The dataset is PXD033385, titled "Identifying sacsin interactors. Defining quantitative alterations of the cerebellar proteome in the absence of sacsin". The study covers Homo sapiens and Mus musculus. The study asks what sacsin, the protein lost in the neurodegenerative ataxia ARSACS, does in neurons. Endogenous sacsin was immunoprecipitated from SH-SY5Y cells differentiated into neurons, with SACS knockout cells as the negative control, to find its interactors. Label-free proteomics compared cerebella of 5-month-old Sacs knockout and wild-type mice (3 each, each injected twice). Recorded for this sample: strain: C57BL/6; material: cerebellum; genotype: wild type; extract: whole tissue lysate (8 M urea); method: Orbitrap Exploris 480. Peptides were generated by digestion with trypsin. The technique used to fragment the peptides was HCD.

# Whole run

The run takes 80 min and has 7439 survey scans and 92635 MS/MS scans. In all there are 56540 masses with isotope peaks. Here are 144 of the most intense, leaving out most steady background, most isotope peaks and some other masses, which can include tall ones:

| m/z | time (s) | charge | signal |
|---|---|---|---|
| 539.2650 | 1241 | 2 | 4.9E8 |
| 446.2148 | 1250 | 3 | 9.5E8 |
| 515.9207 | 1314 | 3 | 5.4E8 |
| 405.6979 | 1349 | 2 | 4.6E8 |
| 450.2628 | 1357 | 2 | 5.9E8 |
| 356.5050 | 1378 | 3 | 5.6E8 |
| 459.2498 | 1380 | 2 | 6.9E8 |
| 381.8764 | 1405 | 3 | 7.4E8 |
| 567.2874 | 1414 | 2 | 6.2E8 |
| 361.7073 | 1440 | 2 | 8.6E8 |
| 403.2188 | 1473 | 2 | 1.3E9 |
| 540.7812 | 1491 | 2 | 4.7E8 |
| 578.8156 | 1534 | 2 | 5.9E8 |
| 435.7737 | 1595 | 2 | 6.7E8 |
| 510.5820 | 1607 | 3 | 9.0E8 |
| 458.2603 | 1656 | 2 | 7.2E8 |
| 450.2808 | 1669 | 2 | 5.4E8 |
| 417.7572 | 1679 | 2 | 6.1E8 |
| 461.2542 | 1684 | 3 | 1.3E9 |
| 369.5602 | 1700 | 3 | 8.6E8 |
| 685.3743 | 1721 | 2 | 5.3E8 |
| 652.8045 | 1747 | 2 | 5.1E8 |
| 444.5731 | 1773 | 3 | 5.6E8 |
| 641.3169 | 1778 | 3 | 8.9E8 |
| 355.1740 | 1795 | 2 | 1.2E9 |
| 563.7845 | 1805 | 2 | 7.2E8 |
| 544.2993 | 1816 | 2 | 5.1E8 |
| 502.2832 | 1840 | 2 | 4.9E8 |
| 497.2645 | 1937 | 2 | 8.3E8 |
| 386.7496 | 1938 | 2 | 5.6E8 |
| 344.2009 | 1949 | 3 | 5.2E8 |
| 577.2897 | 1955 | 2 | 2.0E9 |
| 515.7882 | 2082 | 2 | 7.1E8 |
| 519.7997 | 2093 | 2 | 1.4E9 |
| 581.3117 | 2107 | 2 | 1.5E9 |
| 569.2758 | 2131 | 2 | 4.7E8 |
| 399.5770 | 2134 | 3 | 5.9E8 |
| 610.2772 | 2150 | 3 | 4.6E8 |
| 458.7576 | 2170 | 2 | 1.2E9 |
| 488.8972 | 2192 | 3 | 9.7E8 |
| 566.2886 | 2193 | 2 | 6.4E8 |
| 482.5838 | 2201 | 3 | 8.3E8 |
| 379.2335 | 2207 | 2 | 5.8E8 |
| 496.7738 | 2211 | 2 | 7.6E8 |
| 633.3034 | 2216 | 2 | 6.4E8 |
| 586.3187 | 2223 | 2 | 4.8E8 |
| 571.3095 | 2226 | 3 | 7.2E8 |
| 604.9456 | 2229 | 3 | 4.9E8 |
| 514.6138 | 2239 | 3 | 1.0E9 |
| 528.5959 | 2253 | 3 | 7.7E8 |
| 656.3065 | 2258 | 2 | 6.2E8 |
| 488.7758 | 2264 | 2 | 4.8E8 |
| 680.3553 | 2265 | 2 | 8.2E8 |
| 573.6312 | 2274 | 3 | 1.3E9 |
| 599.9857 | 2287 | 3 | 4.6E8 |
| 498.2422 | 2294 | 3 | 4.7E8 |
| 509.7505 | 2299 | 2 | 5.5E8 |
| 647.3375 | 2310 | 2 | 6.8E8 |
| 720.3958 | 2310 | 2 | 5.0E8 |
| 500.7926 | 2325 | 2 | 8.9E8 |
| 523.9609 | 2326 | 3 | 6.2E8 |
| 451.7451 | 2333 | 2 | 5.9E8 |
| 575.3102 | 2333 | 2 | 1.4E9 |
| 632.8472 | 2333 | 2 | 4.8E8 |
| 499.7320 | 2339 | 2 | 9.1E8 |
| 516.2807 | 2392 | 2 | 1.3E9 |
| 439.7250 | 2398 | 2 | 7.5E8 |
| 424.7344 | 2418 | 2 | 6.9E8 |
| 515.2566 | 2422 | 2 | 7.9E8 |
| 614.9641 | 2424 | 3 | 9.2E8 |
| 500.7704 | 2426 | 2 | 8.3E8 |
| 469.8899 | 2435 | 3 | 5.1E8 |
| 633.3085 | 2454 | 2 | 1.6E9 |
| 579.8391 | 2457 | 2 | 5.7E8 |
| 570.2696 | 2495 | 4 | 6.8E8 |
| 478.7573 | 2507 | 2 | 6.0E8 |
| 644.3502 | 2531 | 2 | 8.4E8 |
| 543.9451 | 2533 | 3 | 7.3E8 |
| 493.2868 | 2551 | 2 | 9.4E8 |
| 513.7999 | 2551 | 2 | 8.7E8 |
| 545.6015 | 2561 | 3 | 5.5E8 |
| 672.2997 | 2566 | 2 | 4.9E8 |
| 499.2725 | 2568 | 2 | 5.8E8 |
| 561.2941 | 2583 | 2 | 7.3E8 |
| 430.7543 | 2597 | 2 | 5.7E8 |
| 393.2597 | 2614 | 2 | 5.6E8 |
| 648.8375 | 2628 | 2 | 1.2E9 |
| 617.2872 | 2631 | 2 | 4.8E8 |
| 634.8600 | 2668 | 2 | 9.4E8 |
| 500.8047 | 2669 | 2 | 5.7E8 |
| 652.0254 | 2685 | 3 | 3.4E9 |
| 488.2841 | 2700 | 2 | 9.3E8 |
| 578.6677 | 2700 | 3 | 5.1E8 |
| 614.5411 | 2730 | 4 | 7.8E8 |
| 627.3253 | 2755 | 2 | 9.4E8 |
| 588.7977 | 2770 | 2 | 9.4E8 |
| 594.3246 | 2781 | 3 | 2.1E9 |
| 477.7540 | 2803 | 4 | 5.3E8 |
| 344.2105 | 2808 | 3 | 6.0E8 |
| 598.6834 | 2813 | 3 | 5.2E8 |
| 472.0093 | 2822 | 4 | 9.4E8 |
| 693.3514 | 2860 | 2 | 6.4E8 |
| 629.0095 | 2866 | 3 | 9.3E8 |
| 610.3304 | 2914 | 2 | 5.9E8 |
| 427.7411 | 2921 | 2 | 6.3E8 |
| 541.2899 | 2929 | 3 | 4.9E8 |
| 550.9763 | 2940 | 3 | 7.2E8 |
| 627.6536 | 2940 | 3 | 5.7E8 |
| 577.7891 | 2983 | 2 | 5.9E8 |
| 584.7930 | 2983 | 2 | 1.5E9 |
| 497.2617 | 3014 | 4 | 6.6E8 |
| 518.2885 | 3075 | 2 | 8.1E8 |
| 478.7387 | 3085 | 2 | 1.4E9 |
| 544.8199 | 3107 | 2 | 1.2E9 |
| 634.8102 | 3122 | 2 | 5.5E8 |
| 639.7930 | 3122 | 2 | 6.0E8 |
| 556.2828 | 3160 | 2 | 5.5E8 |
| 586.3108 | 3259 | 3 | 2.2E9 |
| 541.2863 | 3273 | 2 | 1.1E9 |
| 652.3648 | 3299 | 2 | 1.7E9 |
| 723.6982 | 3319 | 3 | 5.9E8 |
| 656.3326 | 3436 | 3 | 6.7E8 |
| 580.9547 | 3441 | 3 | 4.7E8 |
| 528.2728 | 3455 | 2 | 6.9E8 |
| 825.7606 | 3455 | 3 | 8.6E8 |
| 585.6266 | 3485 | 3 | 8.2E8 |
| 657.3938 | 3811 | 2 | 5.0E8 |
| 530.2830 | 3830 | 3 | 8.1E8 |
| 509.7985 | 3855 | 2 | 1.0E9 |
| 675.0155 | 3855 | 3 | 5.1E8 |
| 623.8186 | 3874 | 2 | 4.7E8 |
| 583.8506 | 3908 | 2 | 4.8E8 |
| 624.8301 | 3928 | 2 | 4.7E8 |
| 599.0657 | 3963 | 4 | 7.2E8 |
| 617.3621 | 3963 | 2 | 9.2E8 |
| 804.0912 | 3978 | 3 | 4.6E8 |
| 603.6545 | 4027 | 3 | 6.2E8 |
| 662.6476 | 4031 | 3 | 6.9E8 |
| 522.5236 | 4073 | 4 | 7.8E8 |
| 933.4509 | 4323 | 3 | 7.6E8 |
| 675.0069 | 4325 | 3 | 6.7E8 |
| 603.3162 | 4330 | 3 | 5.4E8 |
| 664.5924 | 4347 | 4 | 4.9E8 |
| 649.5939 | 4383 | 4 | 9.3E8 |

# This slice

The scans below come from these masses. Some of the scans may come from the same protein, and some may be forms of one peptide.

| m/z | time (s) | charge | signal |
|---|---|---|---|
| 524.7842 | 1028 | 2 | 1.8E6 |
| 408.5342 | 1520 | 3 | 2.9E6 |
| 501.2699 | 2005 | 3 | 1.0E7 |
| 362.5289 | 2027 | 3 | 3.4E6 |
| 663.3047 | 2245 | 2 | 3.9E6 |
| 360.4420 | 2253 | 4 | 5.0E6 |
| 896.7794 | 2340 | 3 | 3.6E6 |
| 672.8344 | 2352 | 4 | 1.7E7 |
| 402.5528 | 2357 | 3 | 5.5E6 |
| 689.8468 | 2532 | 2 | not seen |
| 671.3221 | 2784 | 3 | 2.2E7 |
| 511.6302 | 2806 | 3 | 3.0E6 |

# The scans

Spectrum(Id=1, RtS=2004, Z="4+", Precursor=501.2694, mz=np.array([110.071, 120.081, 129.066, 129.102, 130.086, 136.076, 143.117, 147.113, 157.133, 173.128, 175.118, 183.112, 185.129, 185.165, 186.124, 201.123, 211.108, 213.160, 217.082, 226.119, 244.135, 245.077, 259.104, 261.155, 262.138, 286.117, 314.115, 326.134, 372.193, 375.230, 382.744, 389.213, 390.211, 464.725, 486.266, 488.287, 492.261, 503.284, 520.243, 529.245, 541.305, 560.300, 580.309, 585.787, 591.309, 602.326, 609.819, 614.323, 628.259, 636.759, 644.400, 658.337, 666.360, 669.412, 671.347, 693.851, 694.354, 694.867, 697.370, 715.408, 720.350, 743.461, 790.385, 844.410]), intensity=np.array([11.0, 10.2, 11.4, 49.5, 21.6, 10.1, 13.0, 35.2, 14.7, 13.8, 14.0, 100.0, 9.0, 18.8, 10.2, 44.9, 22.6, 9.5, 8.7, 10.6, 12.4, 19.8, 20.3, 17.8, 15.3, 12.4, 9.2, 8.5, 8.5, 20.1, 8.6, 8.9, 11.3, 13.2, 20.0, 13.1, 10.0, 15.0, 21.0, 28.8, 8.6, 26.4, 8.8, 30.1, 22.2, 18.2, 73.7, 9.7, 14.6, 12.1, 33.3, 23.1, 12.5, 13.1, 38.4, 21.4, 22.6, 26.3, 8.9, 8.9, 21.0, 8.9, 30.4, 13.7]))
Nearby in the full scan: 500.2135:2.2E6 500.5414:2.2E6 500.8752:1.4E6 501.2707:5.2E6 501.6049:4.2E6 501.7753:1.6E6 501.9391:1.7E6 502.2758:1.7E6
Interpreted peaks: 609.819 = y11 2+; 129.102 = y1-H2O; 671.347 = b6; 147.113 = y1; 694.867 = y13 2+; 130.086 = y1-NH3; 486.266 = b4; 262.138 = y2; 666.360 = y12 2+; 614.323 = b5
Sequence: SRIEQGIVDRSETGVLDK
Confidence in the match: good, 90%
Alternative assignments: n/a

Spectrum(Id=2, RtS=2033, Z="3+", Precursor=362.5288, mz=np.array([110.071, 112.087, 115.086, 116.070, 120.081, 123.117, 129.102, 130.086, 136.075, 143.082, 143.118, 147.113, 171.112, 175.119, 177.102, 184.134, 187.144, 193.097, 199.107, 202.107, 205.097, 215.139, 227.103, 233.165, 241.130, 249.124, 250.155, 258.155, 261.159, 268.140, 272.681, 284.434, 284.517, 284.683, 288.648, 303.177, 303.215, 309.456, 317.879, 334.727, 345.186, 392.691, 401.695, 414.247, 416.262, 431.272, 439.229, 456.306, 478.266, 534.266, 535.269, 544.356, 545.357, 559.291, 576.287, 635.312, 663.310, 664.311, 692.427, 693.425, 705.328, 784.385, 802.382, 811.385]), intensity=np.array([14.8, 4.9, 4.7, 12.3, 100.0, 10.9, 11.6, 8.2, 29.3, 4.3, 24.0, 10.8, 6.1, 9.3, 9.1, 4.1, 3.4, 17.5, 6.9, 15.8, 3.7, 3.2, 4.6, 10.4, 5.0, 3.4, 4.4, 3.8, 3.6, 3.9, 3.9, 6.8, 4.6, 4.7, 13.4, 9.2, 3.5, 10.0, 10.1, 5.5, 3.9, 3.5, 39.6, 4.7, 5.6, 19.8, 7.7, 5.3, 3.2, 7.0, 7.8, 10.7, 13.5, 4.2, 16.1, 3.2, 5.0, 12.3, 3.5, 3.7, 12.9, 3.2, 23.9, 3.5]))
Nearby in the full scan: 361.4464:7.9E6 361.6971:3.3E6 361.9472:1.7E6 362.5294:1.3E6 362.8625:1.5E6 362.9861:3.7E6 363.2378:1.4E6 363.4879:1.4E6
Interpreted peaks: 401.695 = y6 2+; 136.075 = immonium Y; 143.118 = a2; 802.382 = y6; 576.287 = y4; 110.071 = immonium H; 288.648 = y4 2+; 705.328 = y5; 175.119 = y1; 439.229 = y3; 171.112 = b2; 112.087 = immonium R-NH3; 392.691 = y6-H2O 2+
Sequence: LGIPEHTYR
Confidence in the match: firm, 99%
Alternative assignments: n/a

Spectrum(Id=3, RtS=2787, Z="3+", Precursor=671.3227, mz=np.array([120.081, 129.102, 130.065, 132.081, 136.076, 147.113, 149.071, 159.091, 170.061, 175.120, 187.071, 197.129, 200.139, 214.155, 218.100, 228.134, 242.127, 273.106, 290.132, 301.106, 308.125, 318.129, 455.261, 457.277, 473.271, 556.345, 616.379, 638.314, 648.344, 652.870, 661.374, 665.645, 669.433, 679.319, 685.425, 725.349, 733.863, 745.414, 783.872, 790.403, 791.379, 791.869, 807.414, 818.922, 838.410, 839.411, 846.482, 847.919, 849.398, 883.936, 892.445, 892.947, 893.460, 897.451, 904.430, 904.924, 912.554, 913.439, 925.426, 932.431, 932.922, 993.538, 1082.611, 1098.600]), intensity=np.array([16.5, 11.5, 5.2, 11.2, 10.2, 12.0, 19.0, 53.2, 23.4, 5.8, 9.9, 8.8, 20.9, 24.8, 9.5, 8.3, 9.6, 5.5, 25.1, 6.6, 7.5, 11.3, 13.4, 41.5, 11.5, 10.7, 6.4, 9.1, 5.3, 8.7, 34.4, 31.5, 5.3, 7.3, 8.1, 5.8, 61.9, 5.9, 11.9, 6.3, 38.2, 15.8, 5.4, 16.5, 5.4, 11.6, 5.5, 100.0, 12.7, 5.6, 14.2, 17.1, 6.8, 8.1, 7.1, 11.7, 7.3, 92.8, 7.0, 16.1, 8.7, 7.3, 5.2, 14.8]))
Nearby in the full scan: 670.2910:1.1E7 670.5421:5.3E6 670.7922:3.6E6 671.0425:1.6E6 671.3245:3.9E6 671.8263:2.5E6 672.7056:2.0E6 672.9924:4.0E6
Interpreted peaks: 847.919 = y14 2+; 913.439 = y15 2+; 733.863 = y12 2+; 159.091 = immonium W; 791.379 = y13 2+; 665.645 = precursor-NH3 3+; 290.132 = a2; 200.139 = y2-H2O; 120.081 = immonium F; 147.113 = y1; 904.924 = y15-NH3 2+; 839.411 = y14-NH3 2+; 129.102 = y1-H2O; 318.129 = b2; 993.538 = y8; 904.430 = y15-H2O 2+; 616.379 = y5; 745.414 = y6; 725.349 = y12-NH3 2+; 846.482 = y7
Sequence: WMIDSRDDFTEERLAK
Confidence in the match: firm, 99%
Alternative assignments: n/a

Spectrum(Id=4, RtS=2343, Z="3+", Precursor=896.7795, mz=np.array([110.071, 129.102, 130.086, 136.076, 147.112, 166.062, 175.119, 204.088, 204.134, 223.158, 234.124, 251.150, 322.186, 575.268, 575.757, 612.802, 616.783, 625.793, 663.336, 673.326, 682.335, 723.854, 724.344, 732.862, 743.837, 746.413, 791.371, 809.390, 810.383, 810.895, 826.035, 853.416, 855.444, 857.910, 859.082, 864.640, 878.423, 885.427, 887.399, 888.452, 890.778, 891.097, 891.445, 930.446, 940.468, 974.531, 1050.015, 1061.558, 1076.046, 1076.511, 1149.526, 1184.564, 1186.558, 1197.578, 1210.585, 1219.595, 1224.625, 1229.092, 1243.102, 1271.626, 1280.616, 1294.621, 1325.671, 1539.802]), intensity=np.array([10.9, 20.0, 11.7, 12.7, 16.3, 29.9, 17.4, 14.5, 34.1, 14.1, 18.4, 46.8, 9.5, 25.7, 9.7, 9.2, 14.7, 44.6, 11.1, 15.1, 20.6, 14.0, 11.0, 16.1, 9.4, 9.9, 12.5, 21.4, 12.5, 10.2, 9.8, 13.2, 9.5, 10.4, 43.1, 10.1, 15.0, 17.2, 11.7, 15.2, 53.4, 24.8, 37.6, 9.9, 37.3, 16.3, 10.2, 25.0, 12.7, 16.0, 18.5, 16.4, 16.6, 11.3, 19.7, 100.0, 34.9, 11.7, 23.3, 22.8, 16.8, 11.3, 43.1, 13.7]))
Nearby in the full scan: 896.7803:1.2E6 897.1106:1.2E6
Interpreted peaks: 1219.595 = y22 2+; 890.778 = precursor-H2O 3+; 251.150 = b2; 625.793 = b11 2+; 859.082 = y23 3+; 1325.671 = y12; 940.468 = y17 2+; 1224.625 = y11; 204.134 = y2; 575.268 = b10 2+; 1061.558 = y10; 891.097 = precursor-NH3 3+; 1243.102 = b22 2+; 1271.626 = b23 2+; 809.390 = b7; 682.335 = b12 2+; 129.102 = y1-H2O; 1210.585 = y22-H2O 2+; 1149.526 = b10; 1186.558 = b21 2+; 147.112 = y1; 974.531 = y9; 732.862 = b13 2+; 673.326 = b12-H2O 2+; 616.783 = b11-H2O 2+; 223.158 = a2; 723.854 = b13-H2O 2+; 1539.802 = y14; 1076.046 = y19 2+; 136.076 = immonium Y; 791.371 = b7-H2O; 130.086 = y1-NH3; 663.336 = y12 2+; 724.344 = b13-NH3 2+; 110.071 = immonium H; 857.910 = b15 2+; 1050.015 = b18 2+; 746.413 = y7; 322.186 = b3
Sequence: IHATDRDPQDTLTYSLDREGSLGK
Confidence in the match: firm, 99%
Alternative assignments: n/a

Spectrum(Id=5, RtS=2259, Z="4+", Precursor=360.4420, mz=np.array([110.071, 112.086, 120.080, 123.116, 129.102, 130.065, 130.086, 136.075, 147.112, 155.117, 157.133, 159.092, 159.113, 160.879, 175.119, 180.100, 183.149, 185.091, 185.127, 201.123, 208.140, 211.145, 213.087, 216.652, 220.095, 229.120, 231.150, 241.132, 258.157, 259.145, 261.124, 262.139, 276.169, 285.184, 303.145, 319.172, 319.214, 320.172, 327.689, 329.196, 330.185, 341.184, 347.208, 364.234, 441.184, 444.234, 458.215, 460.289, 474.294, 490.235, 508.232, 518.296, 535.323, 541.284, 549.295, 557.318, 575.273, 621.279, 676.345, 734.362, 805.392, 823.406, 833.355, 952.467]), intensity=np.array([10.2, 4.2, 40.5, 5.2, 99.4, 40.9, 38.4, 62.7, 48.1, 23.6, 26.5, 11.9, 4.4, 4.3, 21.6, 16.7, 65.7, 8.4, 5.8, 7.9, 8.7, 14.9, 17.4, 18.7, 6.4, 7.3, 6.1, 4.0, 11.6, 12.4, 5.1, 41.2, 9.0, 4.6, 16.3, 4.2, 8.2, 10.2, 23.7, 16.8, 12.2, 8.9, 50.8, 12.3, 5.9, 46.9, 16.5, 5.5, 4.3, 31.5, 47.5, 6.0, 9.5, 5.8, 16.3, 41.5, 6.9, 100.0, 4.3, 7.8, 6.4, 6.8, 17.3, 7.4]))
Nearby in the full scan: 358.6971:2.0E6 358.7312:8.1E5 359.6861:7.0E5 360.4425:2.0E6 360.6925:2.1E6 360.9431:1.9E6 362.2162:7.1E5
Interpreted peaks: 621.279 = internal YRWD; 129.102 = y1-H2O; 136.075 = immonium Y; 347.208 = b3; 147.112 = y1; 262.139 = y2; 120.080 = immonium F; 130.086 = y1-NH3; 490.235 = y7 2+; 329.196 = b3-H2O; 180.100 = y3 2+; 458.215 = internal RWD; 259.145 = b2-NH3; 330.185 = b3-NH3; 159.092 = immonium W; 258.157 = b2-H2O; 276.169 = b2; 341.184 = y3-H2O; 319.214 = a3; 460.289 = b4; 112.086 = immonium R-NH3
Sequence: KFAIYRWDPDK
Confidence in the match: firm, 99%
Alternative assignments: n/a

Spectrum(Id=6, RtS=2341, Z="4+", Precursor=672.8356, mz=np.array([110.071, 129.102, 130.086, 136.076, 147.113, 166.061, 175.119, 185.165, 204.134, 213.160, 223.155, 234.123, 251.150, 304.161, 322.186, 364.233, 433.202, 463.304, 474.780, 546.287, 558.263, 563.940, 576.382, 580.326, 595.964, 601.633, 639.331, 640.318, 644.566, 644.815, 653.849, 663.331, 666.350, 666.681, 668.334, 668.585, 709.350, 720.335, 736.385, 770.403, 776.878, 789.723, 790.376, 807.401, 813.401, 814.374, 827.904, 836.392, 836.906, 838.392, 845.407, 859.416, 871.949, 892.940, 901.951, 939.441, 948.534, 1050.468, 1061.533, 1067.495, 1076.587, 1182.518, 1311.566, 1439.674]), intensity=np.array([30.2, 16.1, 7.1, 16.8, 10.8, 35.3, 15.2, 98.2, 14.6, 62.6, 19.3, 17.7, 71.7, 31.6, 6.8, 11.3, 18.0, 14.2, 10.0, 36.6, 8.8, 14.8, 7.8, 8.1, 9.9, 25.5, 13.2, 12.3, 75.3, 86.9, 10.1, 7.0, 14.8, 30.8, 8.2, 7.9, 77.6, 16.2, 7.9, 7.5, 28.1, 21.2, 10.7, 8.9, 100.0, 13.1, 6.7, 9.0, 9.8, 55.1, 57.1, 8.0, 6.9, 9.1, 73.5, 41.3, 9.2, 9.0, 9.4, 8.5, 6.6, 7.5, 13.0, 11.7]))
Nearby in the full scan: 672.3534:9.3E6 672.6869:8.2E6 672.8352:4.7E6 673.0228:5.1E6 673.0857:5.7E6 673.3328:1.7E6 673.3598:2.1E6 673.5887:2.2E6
The same neutral mass as scan 4, at another charge and at about the same time. Recurring here: scan 4's b2, b3, y1, y2 and y12 2+.
Interpreted peaks: 813.401 = y22 3+; 644.815 = y23 4+ iso1; 644.566 = y23 4+; 251.150 = b2; 110.071 = immonium H; 789.723 = y21 3+; 223.155 = a2; 136.076 = immonium Y; 129.102 = y1-H2O; 204.134 = y2; 814.374 = b14 2+; 147.113 = y1; 668.334 = precursor-H2O 4+; 668.585 = precursor-NH3 4+; 770.403 = y14 2+; 130.086 = y1-NH3; 663.331 = y12 2+; 322.186 = b3; 827.904 = y15 2+
Sequence: IHATDRDPQDTLTYSLDREGSLGK
Confidence in the match: good, 90%
Alternative assignments: n/a

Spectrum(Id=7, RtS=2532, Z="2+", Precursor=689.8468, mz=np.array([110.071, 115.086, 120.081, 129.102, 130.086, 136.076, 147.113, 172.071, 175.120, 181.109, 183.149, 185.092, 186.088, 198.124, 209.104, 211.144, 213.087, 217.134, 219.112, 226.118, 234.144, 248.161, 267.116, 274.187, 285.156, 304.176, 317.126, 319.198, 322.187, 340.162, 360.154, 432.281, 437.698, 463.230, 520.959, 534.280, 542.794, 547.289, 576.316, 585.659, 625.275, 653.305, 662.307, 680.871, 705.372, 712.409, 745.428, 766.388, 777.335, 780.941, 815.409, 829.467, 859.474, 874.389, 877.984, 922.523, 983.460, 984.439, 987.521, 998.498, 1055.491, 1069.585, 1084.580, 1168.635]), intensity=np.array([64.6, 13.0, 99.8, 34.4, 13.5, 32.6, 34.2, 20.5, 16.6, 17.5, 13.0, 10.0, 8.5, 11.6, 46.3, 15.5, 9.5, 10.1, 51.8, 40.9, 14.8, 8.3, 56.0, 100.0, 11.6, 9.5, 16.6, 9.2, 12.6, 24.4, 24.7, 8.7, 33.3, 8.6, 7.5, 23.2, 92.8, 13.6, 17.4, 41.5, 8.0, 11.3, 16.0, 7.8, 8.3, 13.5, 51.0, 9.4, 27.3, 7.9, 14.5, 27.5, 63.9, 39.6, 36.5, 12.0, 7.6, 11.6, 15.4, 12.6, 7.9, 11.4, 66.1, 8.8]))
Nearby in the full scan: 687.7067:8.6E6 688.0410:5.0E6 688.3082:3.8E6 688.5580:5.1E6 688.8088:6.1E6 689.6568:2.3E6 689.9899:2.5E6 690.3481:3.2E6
Interpreted peaks: 542.794 = y10 2+; 1084.580 = y10; 859.474 = y8; 267.116 = a2; 745.428 = y7; 129.102 = y1-H2O; 147.113 = y1; 136.076 = immonium Y; 340.162 = internal PQN; 534.280 = y10-NH3 2+; 987.521 = y9; 130.086 = y1-NH3; 653.305 = internal PQNPCI; 319.198 = y3; 432.281 = y4; 248.161 = y2
Sequence: YMPQNPCIIATK
Confidence in the match: firm, 99%
Alternative assignments: n/a

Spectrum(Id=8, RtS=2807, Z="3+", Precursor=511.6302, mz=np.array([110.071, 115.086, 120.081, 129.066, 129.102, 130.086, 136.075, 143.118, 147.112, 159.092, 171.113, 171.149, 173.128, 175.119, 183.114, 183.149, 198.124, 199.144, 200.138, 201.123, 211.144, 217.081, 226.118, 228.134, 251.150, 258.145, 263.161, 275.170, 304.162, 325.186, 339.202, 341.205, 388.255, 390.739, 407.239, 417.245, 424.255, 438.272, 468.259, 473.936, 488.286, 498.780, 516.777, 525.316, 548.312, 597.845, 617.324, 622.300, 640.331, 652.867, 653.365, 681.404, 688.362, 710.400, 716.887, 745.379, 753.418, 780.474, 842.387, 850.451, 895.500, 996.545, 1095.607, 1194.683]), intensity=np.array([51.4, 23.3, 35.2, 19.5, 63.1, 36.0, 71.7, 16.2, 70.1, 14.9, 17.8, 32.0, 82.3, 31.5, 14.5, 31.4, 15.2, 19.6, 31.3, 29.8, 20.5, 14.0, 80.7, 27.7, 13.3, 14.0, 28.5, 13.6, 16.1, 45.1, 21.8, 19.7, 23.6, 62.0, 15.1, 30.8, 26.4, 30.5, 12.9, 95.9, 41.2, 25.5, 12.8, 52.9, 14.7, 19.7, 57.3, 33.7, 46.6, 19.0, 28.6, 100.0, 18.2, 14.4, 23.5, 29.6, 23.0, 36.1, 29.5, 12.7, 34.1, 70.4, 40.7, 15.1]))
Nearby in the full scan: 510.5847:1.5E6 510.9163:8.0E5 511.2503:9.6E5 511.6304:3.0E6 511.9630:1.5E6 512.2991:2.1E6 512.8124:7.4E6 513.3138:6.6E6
Interpreted peaks: 681.404 = y6; 473.936 = y13 3+; 173.128 = internal VT-CO; 226.118 = internal PQ; 996.545 = y9; 147.112 = y1; 129.102 = y1-H2O; 390.739 = y7 2+; 525.316 = y4; 110.071 = immonium H; 640.331 = internal PQVVTD; 325.186 = internal PQV; 1095.607 = y10; 780.474 = y7; 130.086 = y1-NH3; 895.500 = y8; 171.149 = internal VV-CO; 183.149 = a2; 200.138 = internal QV-CO; 438.272 = b4; 201.123 = internal VT; 653.365 = y12-NH3 2+; 263.161 = y4 2+; 228.134 = internal QV; 424.255 = internal PQVV; 498.780 = y9 2+; 388.255 = y3; 753.418 = b7; 339.202 = b3; 211.144 = b2; 597.845 = y11 2+; 341.205 = y6 2+; 199.144 = internal VV; 652.867 = y12-H2O 2+; 198.124 = internal PQ-CO; 1194.683 = y11; 407.239 = internal GVHL; 548.312 = y10 2+; 183.114 = internal VT-H2O; 710.400 = y13 2+; 258.145 = y2-NH3; 217.081 = internal TD; 275.170 = y2; 251.150 = internal HL
Sequence: LPQVVTDVGVHLQK
Confidence in the match: firm, 99%
Alternative assignments: n/a

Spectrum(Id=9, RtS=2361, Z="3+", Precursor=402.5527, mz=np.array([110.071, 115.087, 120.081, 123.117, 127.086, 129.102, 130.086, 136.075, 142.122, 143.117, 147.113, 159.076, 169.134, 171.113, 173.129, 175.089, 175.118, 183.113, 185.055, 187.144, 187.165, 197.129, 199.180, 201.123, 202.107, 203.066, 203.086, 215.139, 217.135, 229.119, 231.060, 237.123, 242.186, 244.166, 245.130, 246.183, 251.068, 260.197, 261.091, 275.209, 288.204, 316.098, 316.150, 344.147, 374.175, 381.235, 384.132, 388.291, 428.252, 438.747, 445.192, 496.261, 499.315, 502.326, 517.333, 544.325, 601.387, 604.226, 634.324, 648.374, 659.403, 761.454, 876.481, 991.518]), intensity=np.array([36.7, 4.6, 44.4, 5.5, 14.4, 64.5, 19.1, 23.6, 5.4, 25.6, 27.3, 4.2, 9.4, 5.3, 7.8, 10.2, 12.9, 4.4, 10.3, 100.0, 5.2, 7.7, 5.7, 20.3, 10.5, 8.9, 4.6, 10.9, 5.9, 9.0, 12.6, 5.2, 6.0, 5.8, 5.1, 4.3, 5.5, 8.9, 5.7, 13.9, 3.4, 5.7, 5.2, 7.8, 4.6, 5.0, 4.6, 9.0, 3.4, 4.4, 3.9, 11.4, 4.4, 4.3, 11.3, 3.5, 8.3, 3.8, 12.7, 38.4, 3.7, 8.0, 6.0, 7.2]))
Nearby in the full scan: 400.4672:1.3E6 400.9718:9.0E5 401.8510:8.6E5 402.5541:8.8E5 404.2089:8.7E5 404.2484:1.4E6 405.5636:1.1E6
Interpreted peaks: 187.144 = a2; 129.102 = y1-H2O; 648.374 = y5; 147.113 = y1; 130.086 = y1-NH3; 275.209 = y2; 496.261 = y8 2+; 517.333 = y4; 215.139 = b2; 388.291 = y3; 761.454 = y6; 344.147 = internal IDD; 197.129 = b2-H2O; 991.518 = y8; 876.481 = y7; 381.235 = y6 2+; 374.175 = internal IME; 438.747 = y7 2+; 445.192 = b4
Sequence: TIDDIMELKK
Confidence in the match: firm, 99%
Alternative assignments: n/a

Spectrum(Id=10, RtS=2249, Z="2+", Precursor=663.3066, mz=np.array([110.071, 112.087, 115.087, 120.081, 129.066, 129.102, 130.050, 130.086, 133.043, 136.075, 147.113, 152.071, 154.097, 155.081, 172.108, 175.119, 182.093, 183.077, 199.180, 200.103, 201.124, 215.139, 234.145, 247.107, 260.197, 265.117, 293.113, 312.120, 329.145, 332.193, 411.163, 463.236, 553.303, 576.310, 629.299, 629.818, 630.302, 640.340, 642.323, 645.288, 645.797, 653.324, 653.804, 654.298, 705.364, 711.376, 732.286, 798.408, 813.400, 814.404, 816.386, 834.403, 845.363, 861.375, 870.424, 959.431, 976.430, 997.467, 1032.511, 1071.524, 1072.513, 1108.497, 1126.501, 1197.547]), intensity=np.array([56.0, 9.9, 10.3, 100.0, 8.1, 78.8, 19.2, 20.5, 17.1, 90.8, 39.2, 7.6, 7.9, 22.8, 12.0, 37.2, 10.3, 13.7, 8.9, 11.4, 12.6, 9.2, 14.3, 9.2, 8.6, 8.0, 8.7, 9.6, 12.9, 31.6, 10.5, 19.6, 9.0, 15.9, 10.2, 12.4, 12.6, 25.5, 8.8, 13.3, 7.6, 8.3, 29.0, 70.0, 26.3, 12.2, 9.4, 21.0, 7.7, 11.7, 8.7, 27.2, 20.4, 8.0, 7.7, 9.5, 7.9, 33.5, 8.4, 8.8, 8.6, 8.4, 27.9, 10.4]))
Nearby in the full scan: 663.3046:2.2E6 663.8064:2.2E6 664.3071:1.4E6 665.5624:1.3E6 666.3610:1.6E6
Interpreted peaks: 136.075 = immonium Y; 129.102 = y1-H2O; 654.298 = precursor-H2O 2+; 147.113 = y1; 997.467 = y8; 332.193 = y3; 1126.501 = y9; 834.403 = y7; 705.364 = y6; 130.086 = y1-NH3; 845.363 = b7-H2O; 463.236 = y4; 183.077 = b2-NH3; 329.145 = b3; 172.108 = a2; 200.103 = b2; 1197.547 = y10; 182.093 = b2-H2O; 312.120 = b3-NH3; 732.286 = b6-H2O; 293.113 = internal EY; 816.386 = y7-H2O; 1108.497 = y9-H2O; 265.117 = internal EY-CO
Sequence: QAEYEELMGQK
Confidence in the match: firm, 99%
Alternative assignments: n/a

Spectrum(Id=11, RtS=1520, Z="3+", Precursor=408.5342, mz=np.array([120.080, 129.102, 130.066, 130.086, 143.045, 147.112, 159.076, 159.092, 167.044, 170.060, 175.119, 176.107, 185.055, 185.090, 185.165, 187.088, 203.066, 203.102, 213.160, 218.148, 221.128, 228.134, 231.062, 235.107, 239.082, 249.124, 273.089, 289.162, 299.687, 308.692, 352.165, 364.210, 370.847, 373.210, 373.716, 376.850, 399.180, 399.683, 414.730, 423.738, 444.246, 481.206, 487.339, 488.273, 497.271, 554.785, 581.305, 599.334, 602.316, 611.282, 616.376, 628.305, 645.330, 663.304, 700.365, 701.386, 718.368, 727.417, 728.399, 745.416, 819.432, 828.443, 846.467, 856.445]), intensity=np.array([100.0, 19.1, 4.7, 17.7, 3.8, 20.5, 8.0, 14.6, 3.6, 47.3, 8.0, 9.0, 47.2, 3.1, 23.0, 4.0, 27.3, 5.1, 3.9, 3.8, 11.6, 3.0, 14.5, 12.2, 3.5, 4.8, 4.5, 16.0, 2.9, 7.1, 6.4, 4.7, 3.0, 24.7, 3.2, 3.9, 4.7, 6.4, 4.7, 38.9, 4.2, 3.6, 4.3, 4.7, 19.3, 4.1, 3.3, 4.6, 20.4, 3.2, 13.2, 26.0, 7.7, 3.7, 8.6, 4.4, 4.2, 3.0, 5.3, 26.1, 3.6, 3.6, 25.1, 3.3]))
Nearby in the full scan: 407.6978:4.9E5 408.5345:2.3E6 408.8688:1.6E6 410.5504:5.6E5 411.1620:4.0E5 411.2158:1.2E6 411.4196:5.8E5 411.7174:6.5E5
Compared with scan 3, the neutral mass is about 788.37 Da lighter. The peaks in common include that scan's y1, y5, y6 and y7.
Interpreted peaks: 120.080 = immonium F; 423.738 = y7 2+; 203.066 = a2; 745.416 = y6; 846.467 = y7; 373.210 = y6 2+; 147.112 = y1; 497.271 = y8 2+; 129.102 = y1-H2O; 130.086 = y1-NH3; 231.062 = b2; 616.376 = y5; 221.128 = internal FT-CO; 308.692 = y5 2+; 728.399 = y6-NH3; 249.124 = internal FT; 364.210 = y6-H2O 2+; 414.730 = y7-H2O 2+; 487.339 = y4; 554.785 = y9 2+; 218.148 = y2; 299.687 = y5-H2O 2+
Sequence: DDFTEERLAK
Confidence in the match: firm, 99%
Alternative assignments: n/a

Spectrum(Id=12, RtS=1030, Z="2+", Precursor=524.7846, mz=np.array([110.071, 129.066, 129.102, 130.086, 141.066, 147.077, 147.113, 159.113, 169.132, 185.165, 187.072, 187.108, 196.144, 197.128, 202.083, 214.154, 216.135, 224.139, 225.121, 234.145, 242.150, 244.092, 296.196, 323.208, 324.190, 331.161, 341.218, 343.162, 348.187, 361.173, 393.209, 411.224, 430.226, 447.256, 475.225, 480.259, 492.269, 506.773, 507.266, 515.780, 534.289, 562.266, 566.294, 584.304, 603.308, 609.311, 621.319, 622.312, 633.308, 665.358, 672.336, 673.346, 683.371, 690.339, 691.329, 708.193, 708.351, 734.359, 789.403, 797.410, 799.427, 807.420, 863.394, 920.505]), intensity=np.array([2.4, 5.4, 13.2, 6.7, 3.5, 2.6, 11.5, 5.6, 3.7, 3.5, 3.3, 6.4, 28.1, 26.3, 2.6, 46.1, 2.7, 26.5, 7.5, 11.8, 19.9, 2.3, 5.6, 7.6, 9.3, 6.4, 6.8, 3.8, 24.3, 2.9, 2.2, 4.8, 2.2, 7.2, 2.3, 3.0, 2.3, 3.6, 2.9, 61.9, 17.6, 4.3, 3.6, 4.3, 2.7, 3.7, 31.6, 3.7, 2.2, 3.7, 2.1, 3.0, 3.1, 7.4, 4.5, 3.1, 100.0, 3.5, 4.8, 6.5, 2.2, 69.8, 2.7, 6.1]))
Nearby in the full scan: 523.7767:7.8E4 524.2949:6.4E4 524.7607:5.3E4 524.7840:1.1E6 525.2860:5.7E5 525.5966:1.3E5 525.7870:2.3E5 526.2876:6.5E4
Interpreted peaks: 708.351 = y7; 807.420 = y8; 515.780 = precursor-H2O 2+; 214.154 = a2; 621.319 = y6; 224.139 = b2-H2O; 348.187 = y3; 242.150 = b2; 534.289 = y5; 129.102 = y1-H2O; 234.145 = y2; 147.113 = y1; 324.190 = b3-NH3; 323.208 = b3-H2O; 225.121 = b2-NH3; 690.339 = y7-H2O; 447.256 = y4; 341.218 = b3; 130.086 = y1-NH3; 797.410 = b8-H2O; 187.108 = internal VS; 331.161 = y3-NH3; 920.505 = y9; 159.113 = internal VS-CO; 411.224 = b4-NH3; 789.403 = y8-H2O; 691.329 = y7-NH3; 584.304 = b6-H2O; 683.371 = b7-H2O; 361.173 = internal VSSS; 216.135 = y2-H2O; 603.308 = y6-H2O; 202.083 = internal NS; 430.226 = y4-NH3
Sequence: QLVSSSVNSK
Confidence in the match: firm, 99%
Alternative assignments: n/a

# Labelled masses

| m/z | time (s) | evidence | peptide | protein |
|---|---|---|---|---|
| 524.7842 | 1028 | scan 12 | QLVSSSVNSK | Cdc42ep4 |
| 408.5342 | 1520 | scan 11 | DDFTEERLAK | Sdhb |
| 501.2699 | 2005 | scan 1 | SRIEQGIVDRSETGVLDK | Lrrc8a |
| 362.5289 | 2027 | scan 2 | LGIPEHTYR | Thy1 |
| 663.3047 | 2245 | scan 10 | QAEYEELMGQK | Gripap1 |
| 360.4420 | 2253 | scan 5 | KFAIYRWDPDK | Sdhb |
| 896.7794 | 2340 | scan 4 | IHATDRDPQDTLTYSLDREGSLGK | Fat2 |
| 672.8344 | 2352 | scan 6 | IHATDRDPQDTLTYSLDREGSLGK | Fat2 |
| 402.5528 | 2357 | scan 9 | TIDDIMELKK | Elmod1 |
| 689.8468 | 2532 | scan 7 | YMPQNPCIIATK | Rbbp4 |
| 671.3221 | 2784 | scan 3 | WMIDSRDDFTEERLAK | Sdhb |
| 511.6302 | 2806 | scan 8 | LPQVVTDVGVHLQK | Lrrc8a |

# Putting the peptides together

- Scans 1 and 8: 2 peptides of Volume-regulated anion channel subunit LRRC8A (Lrrc8a, Q80WG5). These scans cover residues 217-234 and 558-571 of its 810 residues.
- Scans 3, 5 and 11: 3 peptides of Succinate dehydrogenase [ubiquinone] iron-sulfur subunit, mitochondrial (Sdhb, Q9CQA3). These scans cover residues 43-53 and 220-235 of its 282 residues.